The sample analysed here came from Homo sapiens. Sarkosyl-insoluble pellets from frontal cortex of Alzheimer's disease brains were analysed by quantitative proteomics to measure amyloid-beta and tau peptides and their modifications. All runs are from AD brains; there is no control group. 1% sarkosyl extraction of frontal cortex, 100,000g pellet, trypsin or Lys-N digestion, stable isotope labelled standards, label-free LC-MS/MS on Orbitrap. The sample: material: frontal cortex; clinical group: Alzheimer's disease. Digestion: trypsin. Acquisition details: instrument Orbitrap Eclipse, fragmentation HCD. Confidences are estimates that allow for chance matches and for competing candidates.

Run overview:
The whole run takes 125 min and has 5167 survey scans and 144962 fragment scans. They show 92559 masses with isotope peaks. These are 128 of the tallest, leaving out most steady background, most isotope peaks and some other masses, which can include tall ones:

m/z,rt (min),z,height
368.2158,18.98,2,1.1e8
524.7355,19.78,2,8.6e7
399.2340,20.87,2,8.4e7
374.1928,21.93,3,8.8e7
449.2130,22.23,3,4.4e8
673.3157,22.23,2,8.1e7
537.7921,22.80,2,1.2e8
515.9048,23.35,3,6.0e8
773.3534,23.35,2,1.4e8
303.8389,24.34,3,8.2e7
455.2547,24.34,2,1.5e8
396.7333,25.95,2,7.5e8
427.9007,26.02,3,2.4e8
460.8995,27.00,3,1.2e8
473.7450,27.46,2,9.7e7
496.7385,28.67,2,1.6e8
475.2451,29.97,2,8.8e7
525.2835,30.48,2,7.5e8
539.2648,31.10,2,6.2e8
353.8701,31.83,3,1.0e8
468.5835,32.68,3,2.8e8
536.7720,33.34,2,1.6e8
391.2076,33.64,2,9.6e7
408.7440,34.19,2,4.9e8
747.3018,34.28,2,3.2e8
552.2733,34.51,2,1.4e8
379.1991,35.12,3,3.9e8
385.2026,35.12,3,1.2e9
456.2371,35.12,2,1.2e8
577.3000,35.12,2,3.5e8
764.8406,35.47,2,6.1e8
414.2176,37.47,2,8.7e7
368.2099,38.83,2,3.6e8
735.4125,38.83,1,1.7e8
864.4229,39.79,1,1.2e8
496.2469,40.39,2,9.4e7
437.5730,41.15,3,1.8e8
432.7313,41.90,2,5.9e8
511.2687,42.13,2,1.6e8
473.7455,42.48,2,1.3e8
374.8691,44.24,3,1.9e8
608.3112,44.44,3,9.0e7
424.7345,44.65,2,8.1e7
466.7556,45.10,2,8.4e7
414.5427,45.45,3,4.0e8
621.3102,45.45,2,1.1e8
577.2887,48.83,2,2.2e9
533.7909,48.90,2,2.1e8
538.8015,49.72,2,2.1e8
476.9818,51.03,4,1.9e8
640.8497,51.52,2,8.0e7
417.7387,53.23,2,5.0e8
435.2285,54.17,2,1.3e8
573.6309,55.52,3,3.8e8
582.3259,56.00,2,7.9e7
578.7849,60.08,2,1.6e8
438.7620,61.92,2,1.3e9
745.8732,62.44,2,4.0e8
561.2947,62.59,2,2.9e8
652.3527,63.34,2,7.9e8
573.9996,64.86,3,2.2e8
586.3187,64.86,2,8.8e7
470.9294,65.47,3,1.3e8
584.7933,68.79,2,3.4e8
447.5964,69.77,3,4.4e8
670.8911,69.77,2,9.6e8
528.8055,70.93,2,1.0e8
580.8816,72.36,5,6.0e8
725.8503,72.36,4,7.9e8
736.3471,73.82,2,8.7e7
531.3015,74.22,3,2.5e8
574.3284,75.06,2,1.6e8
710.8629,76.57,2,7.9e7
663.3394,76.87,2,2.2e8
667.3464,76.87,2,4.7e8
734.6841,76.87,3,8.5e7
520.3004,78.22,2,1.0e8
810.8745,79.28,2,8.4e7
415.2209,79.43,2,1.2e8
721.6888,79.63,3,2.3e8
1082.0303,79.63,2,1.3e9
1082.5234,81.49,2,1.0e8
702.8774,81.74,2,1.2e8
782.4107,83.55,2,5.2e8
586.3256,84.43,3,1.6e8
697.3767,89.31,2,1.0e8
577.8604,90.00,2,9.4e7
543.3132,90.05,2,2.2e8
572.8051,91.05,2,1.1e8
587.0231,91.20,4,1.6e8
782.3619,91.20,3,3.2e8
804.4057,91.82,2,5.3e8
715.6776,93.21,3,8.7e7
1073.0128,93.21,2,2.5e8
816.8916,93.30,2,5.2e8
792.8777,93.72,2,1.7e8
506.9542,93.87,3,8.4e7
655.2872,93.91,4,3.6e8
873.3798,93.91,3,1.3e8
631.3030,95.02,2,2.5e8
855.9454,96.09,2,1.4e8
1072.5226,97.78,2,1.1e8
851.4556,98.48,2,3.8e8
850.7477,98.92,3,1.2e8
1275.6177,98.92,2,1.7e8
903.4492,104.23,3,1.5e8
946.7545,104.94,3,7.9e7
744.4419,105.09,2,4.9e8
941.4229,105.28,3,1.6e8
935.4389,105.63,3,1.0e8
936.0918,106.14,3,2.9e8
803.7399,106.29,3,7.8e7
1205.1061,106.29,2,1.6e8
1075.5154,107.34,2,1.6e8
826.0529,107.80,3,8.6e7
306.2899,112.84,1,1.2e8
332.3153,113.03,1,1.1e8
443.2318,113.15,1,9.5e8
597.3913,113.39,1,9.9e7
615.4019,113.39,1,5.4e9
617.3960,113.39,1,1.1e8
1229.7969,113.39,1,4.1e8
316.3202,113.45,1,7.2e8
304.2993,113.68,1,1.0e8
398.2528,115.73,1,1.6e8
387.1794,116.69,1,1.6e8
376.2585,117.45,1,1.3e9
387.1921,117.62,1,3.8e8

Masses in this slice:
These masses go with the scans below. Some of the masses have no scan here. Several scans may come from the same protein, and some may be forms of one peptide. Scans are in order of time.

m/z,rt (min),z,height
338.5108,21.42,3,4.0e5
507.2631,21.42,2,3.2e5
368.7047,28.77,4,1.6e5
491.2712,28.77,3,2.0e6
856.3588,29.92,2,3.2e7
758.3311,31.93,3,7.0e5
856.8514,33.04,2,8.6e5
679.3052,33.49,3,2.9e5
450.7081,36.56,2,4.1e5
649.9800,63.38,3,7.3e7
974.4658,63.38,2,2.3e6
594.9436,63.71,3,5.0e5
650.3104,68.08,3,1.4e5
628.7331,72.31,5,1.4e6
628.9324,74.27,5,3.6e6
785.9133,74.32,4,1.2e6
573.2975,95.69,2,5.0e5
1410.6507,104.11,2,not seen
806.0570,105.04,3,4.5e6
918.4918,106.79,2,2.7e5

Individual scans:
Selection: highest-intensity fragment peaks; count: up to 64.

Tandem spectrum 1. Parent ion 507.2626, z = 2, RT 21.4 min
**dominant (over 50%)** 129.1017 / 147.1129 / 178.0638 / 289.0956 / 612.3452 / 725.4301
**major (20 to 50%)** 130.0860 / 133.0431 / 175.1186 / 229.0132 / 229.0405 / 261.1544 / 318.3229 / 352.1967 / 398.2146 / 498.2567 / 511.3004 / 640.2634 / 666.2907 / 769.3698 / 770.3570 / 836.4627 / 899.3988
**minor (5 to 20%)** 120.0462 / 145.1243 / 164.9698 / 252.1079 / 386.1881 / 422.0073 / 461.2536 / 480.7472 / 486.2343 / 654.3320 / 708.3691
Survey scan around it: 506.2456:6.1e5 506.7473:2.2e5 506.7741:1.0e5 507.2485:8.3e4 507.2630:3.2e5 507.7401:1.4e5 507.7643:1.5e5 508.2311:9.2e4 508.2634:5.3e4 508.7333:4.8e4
Labelled peaks: 147.1129 y1+; 261.1544 y2+; 398.2146 y3+; 511.3004 y4+; 612.3452 y5+; 725.4301 y6+; 289.0956 b2+; 129.1017 y1-H2O+; 130.0860 y1-NH3+; 836.4627 y7-NH3+; 133.0431 a1+; 498.2567 precursor-H2O++; 252.1079 int HN; 352.1967 int TLH
Peptide matches: {"C(+57.02)QITLHNK": "very high"}
Source protein: Diacylglycerol kinase beta (DGKB, Q9Y6T7)

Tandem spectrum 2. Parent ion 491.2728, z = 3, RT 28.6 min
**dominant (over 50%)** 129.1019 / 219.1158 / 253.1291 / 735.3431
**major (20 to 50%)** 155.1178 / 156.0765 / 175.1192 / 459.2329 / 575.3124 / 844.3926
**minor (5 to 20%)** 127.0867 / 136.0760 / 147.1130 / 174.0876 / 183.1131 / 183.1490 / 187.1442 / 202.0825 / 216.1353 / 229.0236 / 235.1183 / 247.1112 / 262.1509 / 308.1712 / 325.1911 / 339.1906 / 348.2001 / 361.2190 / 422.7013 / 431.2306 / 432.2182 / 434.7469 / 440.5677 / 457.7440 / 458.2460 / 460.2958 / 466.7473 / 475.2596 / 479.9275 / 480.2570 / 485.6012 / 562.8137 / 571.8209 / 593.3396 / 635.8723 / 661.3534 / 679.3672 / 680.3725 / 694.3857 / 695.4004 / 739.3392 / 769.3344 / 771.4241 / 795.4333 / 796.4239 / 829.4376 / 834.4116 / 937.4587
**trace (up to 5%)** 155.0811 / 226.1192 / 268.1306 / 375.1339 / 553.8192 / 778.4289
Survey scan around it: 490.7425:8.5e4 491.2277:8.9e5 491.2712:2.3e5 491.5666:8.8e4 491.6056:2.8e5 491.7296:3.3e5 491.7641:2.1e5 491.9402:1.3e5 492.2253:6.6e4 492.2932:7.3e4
Labelled peaks: 156.0765 y1+; 253.1291 y2+; 480.2570 y4+; 593.3396 y5+; 694.3857 y6+; 795.4333 y7+; 466.7473 y8++; 571.8209 y10++; 635.8723 y11++; 202.0825 b2+; 339.1906 b6++; 778.4289 b7+; 235.1183 y2-H2O+; 457.7440 y8-H2O++; 562.8137 y10-H2O++; 262.1509 b5-NH3++; 431.2306 b8-H2O++; 174.0876 a2+; 485.6012 precursor-NH3+++; 348.2001 int PIH
Peptide matches: {"NSKPIHTTILNPH": "very high"}
Source protein: Calcium/calmodulin-dependent protein kinase type II subunit beta (CAMK2B, Q13554) (or a close relative)

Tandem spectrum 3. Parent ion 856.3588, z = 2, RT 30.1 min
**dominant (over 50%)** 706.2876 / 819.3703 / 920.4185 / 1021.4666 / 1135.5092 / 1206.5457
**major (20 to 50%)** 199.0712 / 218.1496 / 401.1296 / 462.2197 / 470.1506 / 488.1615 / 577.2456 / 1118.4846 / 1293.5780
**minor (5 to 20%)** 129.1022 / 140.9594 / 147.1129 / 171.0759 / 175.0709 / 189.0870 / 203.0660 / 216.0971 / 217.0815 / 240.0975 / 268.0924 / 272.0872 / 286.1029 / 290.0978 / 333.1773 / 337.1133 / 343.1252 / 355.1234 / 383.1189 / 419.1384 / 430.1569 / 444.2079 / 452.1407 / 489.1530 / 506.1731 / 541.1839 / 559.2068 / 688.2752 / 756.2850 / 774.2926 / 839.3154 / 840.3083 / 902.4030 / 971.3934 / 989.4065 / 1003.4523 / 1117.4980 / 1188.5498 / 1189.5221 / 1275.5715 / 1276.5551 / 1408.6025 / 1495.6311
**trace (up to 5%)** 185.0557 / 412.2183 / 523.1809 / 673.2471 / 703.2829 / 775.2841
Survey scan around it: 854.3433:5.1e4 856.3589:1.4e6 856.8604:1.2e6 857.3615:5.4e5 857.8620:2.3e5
Labelled peaks: 147.1129 y1+; 218.1496 y2+; 333.1773 y3+; 462.2197 y4+; 577.2456 y5+; 706.2876 y6+; 819.3703 y7+; 920.4185 y8+; 1021.4666 y9+; 1135.5092 y10+; 1206.5457 y11+; 1293.5780 y12+; 1408.6025 y13+; 1495.6311 y14+; 217.0815 b2+; 419.1384 b4+; 506.1731 b5+; 129.1022 y1-H2O+; 444.2079 y4-H2O+; 688.2752 y6-H2O+; 902.4030 y8-H2O+; 1003.4523 y9-H2O+; 1117.4980 y10-H2O+; 1118.4846 y10-NH3+; 1189.5221 y11-NH3+; 1275.5715 y12-H2O+; 1276.5551 y12-NH3+; 199.0712 b2-H2O+; 286.1029 b3-H2O+; 401.1296 b4-H2O+; 488.1615 b5-H2O+; 673.2471 b7-H2O+; 774.2926 b8-H2O+; 989.4065 b10-NH3+; 189.0870 a2+; 175.0709 int SS; 185.0557 int SD-H2O; 203.0660 int SD; 216.0971 int NT; 272.0872 int SSD-H2O; 290.0978 int SSD
Peptide matches: {"ESSDSANTTIEDEDAK": "very high"}
Source protein: Calcium/calmodulin-dependent protein kinase type II subunit beta (CAMK2B, Q13554)

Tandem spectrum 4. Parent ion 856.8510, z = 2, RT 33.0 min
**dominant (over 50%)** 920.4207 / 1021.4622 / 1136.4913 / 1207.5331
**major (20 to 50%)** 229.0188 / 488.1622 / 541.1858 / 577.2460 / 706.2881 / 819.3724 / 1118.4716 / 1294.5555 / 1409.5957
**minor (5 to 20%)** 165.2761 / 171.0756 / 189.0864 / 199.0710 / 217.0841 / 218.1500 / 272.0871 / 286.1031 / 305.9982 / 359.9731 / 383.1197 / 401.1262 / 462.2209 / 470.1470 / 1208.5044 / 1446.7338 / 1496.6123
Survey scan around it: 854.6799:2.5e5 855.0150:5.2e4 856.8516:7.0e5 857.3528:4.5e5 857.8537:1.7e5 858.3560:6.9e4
Against scan 3, the neutral mass is about 0.98 Da heavier. Recurring here: that scan's b2+, y2+, y4+, y5+, y6+, y7+, y8+ and y9+. Shifted by that mass: scan 3's y10+ to 1136.4913, y11+ to 1207.5331, y12+ to 1294.5555, y13+ to 1409.5957, y14+ to 1496.6123.
Labelled peaks: 218.1500 y2+; 462.2209 y4+; 577.2460 y5+; 706.2881 y6+; 819.3724 y7+; 920.4207 y8+; 1021.4622 y9+; 1136.4913 y10+; 1207.5331 y11+; 1294.5555 y12+; 1409.5957 y13+; 1496.6123 y14+; 217.0841 b2+; 1118.4716 y10-H2O+; 199.0710 b2-H2O+; 286.1031 b3-H2O+; 401.1262 b4-H2O+; 488.1622 b5-H2O+; 189.0864 a2+
Peptide matches: {"ESSDSAN(+0.98)TTIEDEDAK": "very high"}
Source protein: Calcium/calmodulin-dependent protein kinase type II subunit beta (CAMK2B, Q13554)

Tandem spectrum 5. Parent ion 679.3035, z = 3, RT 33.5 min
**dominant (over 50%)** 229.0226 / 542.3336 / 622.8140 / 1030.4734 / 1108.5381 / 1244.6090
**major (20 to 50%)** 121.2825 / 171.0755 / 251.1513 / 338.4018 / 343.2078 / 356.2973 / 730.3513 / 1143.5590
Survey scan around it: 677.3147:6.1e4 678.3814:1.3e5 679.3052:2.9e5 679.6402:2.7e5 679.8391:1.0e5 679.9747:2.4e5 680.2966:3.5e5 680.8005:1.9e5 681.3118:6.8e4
Relative to scan 3, this peptide measures about 324.19 Da heavier. Shifted by that mass: that scan's y2+ to 542.3336 (y5+ here), y6+ to 1030.4734 (y9+ here), y7+ to 1143.5590 (y10+ here), y8+ to 1244.6090 (y11+ here).
Labelled peaks: 343.2078 y3+; 542.3336 y5+; 1030.4734 y9+; 1143.5590 y10+; 1244.6090 y11+; 622.8140 y11++; 730.3513 y13++
Peptide matches: {"ESSDSANTTIEDEDAKAPR": "high"}
Source protein: Calcium/calmodulin-dependent protein kinase type II subunit beta (CAMK2B, Q13554)

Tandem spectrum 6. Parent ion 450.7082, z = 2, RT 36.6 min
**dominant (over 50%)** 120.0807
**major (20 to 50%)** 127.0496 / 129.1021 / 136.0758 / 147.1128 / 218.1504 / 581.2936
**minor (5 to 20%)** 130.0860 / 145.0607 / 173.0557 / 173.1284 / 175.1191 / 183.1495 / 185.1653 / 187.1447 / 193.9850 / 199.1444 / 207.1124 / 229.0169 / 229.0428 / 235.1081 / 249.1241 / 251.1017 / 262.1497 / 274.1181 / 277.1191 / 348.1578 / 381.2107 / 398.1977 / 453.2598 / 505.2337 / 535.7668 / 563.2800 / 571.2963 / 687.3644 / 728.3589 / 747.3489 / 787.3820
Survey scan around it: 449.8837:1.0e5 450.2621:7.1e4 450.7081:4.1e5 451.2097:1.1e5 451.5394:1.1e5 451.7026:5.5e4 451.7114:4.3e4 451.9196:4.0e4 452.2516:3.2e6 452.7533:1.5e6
Labelled peaks: 147.1128 y1+; 218.1504 y2+; 381.2107 y3+; 581.2936 y5+; 728.3589 y6+; 173.0557 b2+; 129.1021 y1-H2O+; 130.0860 y1-NH3+; 563.2800 y5-H2O+; 145.0607 a2+; 207.1124 int AY-CO; 235.1081 int AY; 249.1241 int FE-CO; 277.1191 int FE; 348.1578 int FEA; 120.0807 Imm-F; 136.0758 Imm-Y
Peptide matches: {"GDFEAYAK": "very high"}
Source protein: Calcium/calmodulin-dependent protein kinase type II subunit beta (CAMK2B, Q13554)

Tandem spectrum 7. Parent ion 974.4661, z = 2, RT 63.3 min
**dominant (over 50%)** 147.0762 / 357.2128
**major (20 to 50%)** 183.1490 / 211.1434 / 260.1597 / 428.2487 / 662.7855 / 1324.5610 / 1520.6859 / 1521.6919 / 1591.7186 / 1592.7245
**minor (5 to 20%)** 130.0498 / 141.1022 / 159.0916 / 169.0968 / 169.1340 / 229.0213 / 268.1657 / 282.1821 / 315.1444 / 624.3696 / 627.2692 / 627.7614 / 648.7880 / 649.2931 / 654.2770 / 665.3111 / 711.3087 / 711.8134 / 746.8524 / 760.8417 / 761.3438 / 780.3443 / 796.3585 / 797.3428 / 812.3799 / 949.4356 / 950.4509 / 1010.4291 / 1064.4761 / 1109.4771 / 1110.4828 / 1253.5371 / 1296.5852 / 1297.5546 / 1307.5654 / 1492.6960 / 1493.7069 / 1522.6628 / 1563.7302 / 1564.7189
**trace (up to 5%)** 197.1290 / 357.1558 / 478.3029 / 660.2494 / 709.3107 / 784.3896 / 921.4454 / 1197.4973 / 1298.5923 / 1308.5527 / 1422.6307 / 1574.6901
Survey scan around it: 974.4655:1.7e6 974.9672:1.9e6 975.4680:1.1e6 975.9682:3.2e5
Labelled peaks: 147.0762 y1+; 260.1597 y2+; 357.2128 y3+; 428.2487 y4+; 624.3696 y6+; 315.1444 b2+; 665.3111 b5+; 812.3799 b6+; 949.4356 b7+; 1109.4771 b8+; 1253.5371 b10+; 627.2692 b10++; 1324.5610 b11+; 662.7855 b11++; 711.3087 b12++; 1520.6859 b13+; 760.8417 b13++; 1591.7186 b14+; 796.3585 b14++; 130.0498 y1-NH3+; 654.2770 b11-NH3++; 1574.6901 b14-NH3+; 784.3896 a6+; 921.4454 a7+; 1492.6960 a13+; 1563.7302 a14+; 141.1022 int AP-CO; 169.0968 int AP; 169.1340 int PV-CO; 183.1490 int PL-CO; 197.1290 int PV; 211.1434 int PL; 268.1657 int APV; 282.1821 int APL; 478.3029 int PVAPL; 159.0916 Imm-W; 711.8134 b12++ isotope; 761.3438 b13++ isotope; 1110.4828 b8+ isotope; 1493.7069 a13+ isotope; 1521.6919 b13+ isotope; 1592.7245 b14+ isotope
Peptide matches: {"WQNVHFHC(+57.02)SGAPVAPLQ": "very high"}
Source protein: Calcium/calmodulin-dependent protein kinase type II subunit beta (CAMK2B, Q13554)

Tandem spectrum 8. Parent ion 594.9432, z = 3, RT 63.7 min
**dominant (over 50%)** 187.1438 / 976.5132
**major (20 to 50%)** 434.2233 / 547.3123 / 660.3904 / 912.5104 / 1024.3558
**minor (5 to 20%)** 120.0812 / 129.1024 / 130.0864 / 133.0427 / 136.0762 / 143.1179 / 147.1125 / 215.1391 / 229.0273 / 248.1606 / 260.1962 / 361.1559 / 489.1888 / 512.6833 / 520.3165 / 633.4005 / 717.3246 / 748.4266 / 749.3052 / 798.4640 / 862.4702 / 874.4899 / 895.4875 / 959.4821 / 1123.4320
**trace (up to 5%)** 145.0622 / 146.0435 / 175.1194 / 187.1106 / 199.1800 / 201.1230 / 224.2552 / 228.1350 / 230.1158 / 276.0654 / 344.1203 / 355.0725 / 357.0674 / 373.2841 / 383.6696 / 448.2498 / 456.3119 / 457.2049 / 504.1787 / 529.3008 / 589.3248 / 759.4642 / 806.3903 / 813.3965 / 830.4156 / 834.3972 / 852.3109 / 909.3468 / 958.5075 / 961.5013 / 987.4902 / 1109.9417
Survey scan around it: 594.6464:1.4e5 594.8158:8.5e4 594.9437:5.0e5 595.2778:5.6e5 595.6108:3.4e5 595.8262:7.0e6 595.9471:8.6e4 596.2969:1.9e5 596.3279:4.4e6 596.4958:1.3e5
Labelled peaks: 147.1125 y1+; 248.1606 y2+; 434.2233 y4+; 547.3123 y5+; 660.3904 y6+; 759.4642 y7+; 874.4899 y8+; 834.3972 y14++; 489.1888 b4+; 749.3052 b6+; 909.3468 b7+; 1024.3558 b8+; 512.6833 b8++; 1123.4320 b9+; 129.1024 y1-H2O+; 130.0864 y1-NH3+; 529.3008 y5-H2O+; 504.1787 b8-NH3++; 145.0622 a2+; 133.0427 Imm-C(cam); 136.0762 Imm-Y
Peptide matches: {"N(+0.98)GC(+57.02)RPYC(+57.02)DVLIGETK": "high"}
Source protein: Auxilin (DNAJC6, O75061)

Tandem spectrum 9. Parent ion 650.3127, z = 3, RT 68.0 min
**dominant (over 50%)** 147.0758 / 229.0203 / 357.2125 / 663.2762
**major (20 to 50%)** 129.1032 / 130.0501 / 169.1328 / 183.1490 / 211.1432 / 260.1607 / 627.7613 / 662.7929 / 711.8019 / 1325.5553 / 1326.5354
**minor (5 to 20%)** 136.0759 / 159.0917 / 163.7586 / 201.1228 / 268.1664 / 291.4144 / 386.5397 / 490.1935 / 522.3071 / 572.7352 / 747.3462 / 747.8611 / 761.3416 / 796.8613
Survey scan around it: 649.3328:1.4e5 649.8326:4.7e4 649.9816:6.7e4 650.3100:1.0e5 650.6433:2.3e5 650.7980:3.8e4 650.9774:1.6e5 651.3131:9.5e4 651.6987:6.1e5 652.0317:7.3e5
Against scan 7, the neutral mass is about 1.00 Da heavier. The peaks in common include that scan's y1+, y2+ and y3+. Moved by the same mass, divided by the ion's charge: that scan's b10++ to 627.7613, b11+ to 1325.5553, b11++ to 663.2762, b12++ to 711.8019, b13++ to 761.3416.
Labelled peaks: 147.0758 y1+; 260.1607 y2+; 357.2125 y3+; 627.7613 b10++; 1325.5553 b11+; 663.2762 b11++; 711.8019 b12++; 761.3416 b13++; 796.8613 b14++; 130.0501 y1-NH3+; 183.1490 int PL-CO; 211.1432 int PL; 268.1664 int APV; 159.0917 Imm-W
Peptide matches: {"WQN(+0.98)VHFHC(+57.02)SGAPVAPLQ": "moderate", "WQ(+0.98)NVHFHC(+57.02)SGAPVAPLQ": "very low"}
Same sequence; the site is what is uncertain.
Source protein: Calcium/calmodulin-dependent protein kinase type II subunit beta (CAMK2B, Q13554)

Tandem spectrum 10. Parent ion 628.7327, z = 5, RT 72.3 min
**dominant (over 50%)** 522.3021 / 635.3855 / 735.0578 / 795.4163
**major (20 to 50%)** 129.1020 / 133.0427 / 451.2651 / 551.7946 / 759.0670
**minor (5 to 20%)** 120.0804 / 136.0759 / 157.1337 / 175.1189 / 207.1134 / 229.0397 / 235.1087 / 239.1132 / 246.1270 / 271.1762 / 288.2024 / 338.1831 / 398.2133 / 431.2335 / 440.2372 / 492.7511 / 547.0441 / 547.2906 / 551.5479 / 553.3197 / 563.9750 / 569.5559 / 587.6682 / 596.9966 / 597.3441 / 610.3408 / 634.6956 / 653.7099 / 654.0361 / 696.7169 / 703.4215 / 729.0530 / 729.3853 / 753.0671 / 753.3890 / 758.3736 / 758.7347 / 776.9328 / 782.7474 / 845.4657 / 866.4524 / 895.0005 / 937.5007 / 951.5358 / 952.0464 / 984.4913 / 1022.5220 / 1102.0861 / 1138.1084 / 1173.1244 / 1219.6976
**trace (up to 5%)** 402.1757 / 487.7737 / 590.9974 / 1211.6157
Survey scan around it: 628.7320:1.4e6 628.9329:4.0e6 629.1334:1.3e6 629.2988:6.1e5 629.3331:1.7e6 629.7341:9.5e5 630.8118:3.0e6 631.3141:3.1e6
Labelled peaks: 175.1189 y1+; 288.2024 y2+; 451.2651 y3+; 522.3021 y4+; 635.3855 y5+; 795.4163 y6+; 398.2133 y6++; 866.4524 y7+; 937.5007 y8+; 440.2372 b8++; 553.3197 b10++; 610.3408 b11++; 776.9328 b14++; 845.4657 b15++; 563.9750 b15+++; 895.0005 b16++; 596.9966 b16+++; 951.5358 b17++; 634.6956 b17+++; 653.7099 b18+++; 696.7169 b19+++; 1102.0861 b20++; 735.0578 b20+++; 758.7347 b21+++; 1173.1244 b22++; 271.1762 y2-NH3+; 431.2335 b8-H2O++; 487.7737 b9-H2O++; 207.1134 int AY-CO; 235.1087 int AY; 239.1132 int HT; 133.0427 Imm-C(cam); 136.0759 Imm-Y; 759.0670 b21+++ isotope
Peptide matches: {"NSKPIHTTILNPHVHVIGEDAAC(+57.02)IAYIR": "very high"}
Source protein: Calcium/calmodulin-dependent protein kinase type II subunit beta (CAMK2B, Q13554) (or a close relative)

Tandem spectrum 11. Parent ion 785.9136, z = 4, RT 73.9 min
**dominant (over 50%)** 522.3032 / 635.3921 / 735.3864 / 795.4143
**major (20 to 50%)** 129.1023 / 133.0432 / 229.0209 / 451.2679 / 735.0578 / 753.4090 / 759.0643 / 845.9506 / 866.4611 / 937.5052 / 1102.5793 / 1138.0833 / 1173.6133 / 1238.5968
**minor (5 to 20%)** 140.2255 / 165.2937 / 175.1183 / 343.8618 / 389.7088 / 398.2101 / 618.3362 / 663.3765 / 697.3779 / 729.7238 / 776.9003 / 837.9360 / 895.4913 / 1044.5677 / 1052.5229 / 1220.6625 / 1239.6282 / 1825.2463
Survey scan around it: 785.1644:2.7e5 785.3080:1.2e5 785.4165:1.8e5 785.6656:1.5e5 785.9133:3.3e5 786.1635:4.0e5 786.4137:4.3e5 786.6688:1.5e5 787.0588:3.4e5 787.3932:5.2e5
Against scan 10, this peptide measures about 1.00 Da heavier. The peaks in common include that scan's y1+, y3+, y4+, y5+, y6+, y6++, y7+ and y8+. Moved by the same mass, divided by the ion's charge: scan 10's b15++ to 845.9506, b16++ to 895.4913, b20++ to 1102.5793, b20+++ to 735.3864, b21+++ to 759.0643.
Labelled peaks: 175.1183 y1+; 451.2679 y3+; 522.3032 y4+; 635.3921 y5+; 795.4143 y6+; 398.2101 y6++; 866.4611 y7+; 937.5052 y8+; 1052.5229 y9+; 1238.5968 y11+; 389.7088 b7++; 1220.6625 b11+; 845.9506 b15++; 895.4913 b16++; 1102.5793 b20++; 735.3864 b20+++; 1138.0833 b21++; 759.0643 b21+++; 1173.6133 b22++; 133.0432 Imm-C(cam)
Peptide matches: {"NSKPIHTTILN(+0.98)PHVHVIGEDAAC(+57.02)IAYIR": "low", "N(+0.98)SKPIHTTILNPHVHVIGEDAAC(+57.02)IAYIR": "very low"}
Same sequence; the site is what is uncertain.
Source protein: Calcium/calmodulin-dependent protein kinase type II subunit beta (CAMK2B, Q13554) (or a close relative)

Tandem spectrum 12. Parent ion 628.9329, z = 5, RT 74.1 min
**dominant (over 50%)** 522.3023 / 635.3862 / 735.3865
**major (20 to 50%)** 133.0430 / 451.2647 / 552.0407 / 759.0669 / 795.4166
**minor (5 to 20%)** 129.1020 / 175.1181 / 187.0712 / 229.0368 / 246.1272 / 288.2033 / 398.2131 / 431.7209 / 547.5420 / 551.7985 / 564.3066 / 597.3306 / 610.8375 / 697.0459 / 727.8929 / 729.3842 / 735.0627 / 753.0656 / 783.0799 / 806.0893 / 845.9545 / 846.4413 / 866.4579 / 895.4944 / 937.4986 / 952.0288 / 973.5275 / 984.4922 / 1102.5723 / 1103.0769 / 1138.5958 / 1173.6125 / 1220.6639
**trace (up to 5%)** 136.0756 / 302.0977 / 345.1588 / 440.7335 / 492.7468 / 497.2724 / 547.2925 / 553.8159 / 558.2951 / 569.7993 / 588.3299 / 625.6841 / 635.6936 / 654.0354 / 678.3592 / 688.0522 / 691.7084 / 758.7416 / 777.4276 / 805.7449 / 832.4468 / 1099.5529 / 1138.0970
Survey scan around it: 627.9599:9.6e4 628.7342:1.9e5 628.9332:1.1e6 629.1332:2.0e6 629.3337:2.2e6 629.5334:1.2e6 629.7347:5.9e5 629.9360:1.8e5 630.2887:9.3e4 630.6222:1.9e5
Compared with scan 10, the neutral mass is about 1.00 Da heavier. Recurring here: that scan's y2+, y3+, y4+, y5+, y6+, y6++, y7+ and y8+. Moved by the same mass, divided by the ion's charge: that scan's b8++ to 440.7335, b10++ to 553.8159, b11++ to 610.8375, b14++ to 777.4276, b15++ to 845.9545.
Labelled peaks: 175.1181 y1+; 288.2033 y2+; 451.2647 y3+; 522.3023 y4+; 635.3862 y5+; 795.4166 y6+; 398.2131 y6++; 866.4579 y7+; 937.4986 y8+; 678.3592 b6+; 440.7335 b8++; 497.2724 b9++; 553.8159 b10++; 1220.6639 b11+; 610.8375 b11++; 727.8929 b13++; 777.4276 b14++; 845.9545 b15++; 564.3066 b15+++; 895.4944 b16++; 597.3306 b16+++; 952.0288 b17++; 654.0354 b18+++; 697.0459 b19+++; 1102.5723 b20++; 735.3865 b20+++; 1138.0970 b21++; 759.0669 b21+++; 1173.6125 b22++; 431.7209 b8-H2O++; 187.0712 int GE; 302.0977 int GED; 345.1588 int AC(+57.02)I; 133.0430 Imm-C(cam); 136.0756 Imm-Y; 1103.0769 b20++ isotope; 1138.5958 b21++ isotope
Peptide matches: {"N(+0.98)SKPIHTTILNPHVHVIGEDAAC(+57.02)IAYIR": "high"}
Source protein: Calcium/calmodulin-dependent protein kinase type II subunit beta (CAMK2B, Q13554) (or a close relative)

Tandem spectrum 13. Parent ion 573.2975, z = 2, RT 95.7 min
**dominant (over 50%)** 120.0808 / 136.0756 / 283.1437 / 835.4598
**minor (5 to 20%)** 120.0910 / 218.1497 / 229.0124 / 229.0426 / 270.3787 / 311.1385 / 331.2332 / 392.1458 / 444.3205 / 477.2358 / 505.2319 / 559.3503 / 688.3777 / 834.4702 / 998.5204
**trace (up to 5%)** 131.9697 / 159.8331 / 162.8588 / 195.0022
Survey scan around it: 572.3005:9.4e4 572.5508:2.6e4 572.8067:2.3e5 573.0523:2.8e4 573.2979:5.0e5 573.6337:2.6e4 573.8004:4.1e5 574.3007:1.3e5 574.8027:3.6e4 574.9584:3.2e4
Labelled peaks: 218.1497 y2+; 331.2332 y3+; 444.3205 y4+; 559.3503 y5+; 688.3777 y6+; 835.4598 y7+; 998.5204 y8+; 311.1385 b2+; 283.1437 a2+; 392.1458 int FEN(+0.98); 505.2319 int FEN(+0.98)L; 120.0808 Imm-F; 136.0756 Imm-Y
Peptide matches: {"FYFEN(+0.98)LLAK": "very high"}
Source protein: Calcium/calmodulin-dependent protein kinase type II subunit beta (CAMK2B, Q13554)

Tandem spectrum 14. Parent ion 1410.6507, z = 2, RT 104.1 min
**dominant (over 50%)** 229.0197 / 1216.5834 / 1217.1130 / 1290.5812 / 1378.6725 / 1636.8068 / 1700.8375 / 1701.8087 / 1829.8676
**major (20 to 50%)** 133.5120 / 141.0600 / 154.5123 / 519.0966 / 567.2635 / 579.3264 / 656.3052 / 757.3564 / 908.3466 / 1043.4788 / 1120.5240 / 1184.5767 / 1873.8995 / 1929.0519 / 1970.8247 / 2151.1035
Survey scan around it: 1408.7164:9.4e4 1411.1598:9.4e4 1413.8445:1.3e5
Labelled peaks: 1290.5812 y11+; 1700.8375 y15+; 1829.8676 y16+; 1216.5834 y22++; 656.3052 b6+; 757.3564 b7+; 1701.8087 b16+; 1636.8068 y15-CH4SO+; 1184.5767 y22-CH4SO++
Peptide matches: {"IC(+57.02)DPGLTSFEPEALGNLVEGM(+15.99)DFHR": "high"}
Source protein: Calcium/calmodulin-dependent protein kinase type II subunit beta (CAMK2B, Q13554)

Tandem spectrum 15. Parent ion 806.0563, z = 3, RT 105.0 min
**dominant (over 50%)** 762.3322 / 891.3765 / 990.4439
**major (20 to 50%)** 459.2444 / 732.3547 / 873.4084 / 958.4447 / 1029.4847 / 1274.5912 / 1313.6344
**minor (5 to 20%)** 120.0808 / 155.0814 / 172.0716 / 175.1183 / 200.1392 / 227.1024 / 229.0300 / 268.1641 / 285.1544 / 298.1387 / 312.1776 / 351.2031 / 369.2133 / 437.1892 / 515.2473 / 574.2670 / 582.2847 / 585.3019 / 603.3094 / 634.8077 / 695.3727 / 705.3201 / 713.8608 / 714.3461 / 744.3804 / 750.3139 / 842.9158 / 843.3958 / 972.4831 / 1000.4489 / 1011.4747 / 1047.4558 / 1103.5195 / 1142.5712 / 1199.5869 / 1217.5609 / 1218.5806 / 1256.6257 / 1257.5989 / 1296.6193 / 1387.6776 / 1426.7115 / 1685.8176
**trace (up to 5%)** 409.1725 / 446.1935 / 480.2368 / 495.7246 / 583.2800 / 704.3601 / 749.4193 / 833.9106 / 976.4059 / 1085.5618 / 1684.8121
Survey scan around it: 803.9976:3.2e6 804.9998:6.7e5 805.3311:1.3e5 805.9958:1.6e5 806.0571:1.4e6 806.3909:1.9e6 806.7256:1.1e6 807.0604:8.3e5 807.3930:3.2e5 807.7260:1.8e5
Labelled peaks: 175.1183 y1+; 312.1776 y2+; 459.2444 y3+; 574.2670 y4+; 705.3201 y5+; 762.3322 y6+; 891.3765 y7+; 446.1935 y7++; 990.4439 y8+; 495.7246 y8++; 1103.5195 y9+; 1217.5609 y10+; 1274.5912 y11+; 1387.6776 y12+; 1684.8121 y15+; 842.9158 y15++; 155.0814 b2+; 268.1641 b3+; 369.2133 b4+; 603.3094 b6+; 732.3547 b7+; 958.4447 b9+; 1029.4847 b10+; 1142.5712 b11+; 1199.5869 b12+; 1313.6344 b13+; 1426.7115 b14+; 437.1892 y7-H2O++; 833.9106 y15-H2O++; 351.2031 b4-H2O+; 585.3019 b6-H2O+; 714.3461 b7-H2O+; 1011.4747 b10-H2O+; 1296.6193 b13-NH3+; 704.3601 a7+; 172.0716 int GN; 227.1024 int EP; 285.1544 int LGN; 298.1387 int PEA; 582.2847 int PEALGN; 120.0808 Imm-F; 1685.8176 y15+ isotope
Peptide matches: {"PGLTSFEPEALGNLVEGMDFHR": "very high"}
Source protein: Calcium/calmodulin-dependent protein kinase type II subunit beta (CAMK2B, Q13554)

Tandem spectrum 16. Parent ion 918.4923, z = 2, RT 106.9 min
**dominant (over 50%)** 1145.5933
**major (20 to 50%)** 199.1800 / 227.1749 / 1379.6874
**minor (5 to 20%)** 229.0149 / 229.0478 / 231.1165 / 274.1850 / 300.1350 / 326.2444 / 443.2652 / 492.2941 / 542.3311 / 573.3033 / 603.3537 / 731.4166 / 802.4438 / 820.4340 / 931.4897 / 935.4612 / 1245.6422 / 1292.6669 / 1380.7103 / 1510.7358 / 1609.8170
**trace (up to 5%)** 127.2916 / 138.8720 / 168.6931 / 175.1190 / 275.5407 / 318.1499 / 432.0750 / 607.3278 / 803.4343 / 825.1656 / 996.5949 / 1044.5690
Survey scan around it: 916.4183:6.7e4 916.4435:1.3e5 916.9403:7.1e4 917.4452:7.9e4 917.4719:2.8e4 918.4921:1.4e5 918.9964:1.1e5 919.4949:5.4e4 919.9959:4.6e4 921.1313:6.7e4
Labelled peaks: 175.1190 y1+; 492.2941 y4+; 607.3278 y5+; 820.4340 y7+; 935.4612 y8+; 1145.5933 y10+; 573.3033 y10++; 1292.6669 y11+; 1379.6874 y12+; 1510.7358 y13+; 1609.8170 y14+; 227.1749 b2+; 326.2444 b3+; 199.1800 a2+; 231.1165 int VM; 318.1499 int VMS
Peptide matches: {"IIVMSFPLDNVDIGFR": "very high"}
Source protein: Auxilin (DNAJC6, O75061)
Further peaks fit a co-eluting peptide: YC(+57.02)GQLQM(+15.99)IQEQISNLEAQITDVR (3+, m/z 918.45): 802.4438 y7+; 931.4897 y8+; 1044.5690 y9+; 1245.6422 y11+

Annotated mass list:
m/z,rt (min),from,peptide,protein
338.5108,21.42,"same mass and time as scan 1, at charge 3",C(+57.02)QITLHNK,DGKB
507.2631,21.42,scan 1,C(+57.02)QITLHNK,DGKB
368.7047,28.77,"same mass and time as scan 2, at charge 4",NSKPIHTTILNPH,CAMK2B (or a close relative)
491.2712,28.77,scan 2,NSKPIHTTILNPH,CAMK2B (or a close relative)
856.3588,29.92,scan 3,ESSDSANTTIEDEDAK,CAMK2B
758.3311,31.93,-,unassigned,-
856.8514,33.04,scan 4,ESSDSAN(+0.98)TTIEDEDAK,CAMK2B
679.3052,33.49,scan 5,ESSDSANTTIEDEDAKAPR,CAMK2B
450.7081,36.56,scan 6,GDFEAYAK,CAMK2B
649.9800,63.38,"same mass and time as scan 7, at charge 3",WQNVHFHC(+57.02)SGAPVAPLQ,CAMK2B
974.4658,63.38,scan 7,WQNVHFHC(+57.02)SGAPVAPLQ,CAMK2B
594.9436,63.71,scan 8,N(+0.98)GC(+57.02)RPYC(+57.02)DVLIGETK,DNAJC6
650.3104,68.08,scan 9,WQN(+0.98)VHFHC(+57.02)SGAPVAPLQ (site uncertain),CAMK2B
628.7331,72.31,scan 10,NSKPIHTTILNPHVHVIGEDAAC(+57.02)IAYIR,CAMK2B (or a close relative)
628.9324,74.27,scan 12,N(+0.98)SKPIHTTILNPHVHVIGEDAAC(+57.02)IAYIR,CAMK2B (or a close relative)
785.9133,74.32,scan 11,NSKPIHTTILN(+0.98)PHVHVIGEDAAC(+57.02)IAYIR (site uncertain),CAMK2B (or a close relative)
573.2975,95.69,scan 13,FYFEN(+0.98)LLAK,CAMK2B
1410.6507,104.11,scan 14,IC(+57.02)DPGLTSFEPEALGNLVEGM(+15.99)DFHR,CAMK2B
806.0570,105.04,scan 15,PGLTSFEPEALGNLVEGMDFHR,CAMK2B
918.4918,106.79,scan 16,IIVMSFPLDNVDIGFR,DNAJC6

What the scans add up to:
- Scans 2, 3, 4, 5, 6, 7, 9, 10, 11, 12, 13, 14 and 15: 9 peptides of Calcium/calmodulin-dependent protein kinase type II subunit beta (CAMK2B, Q13554). These scans cover residues 393-411, 552-621 and 650-666 of its 666 residues. 2 of the peptides could also come from a close relative.
- Scans 8 and 16: 2 peptides of Auxilin (DNAJC6, O75061). These scans cover residues 73-88 and 249-263 of its 913 residues.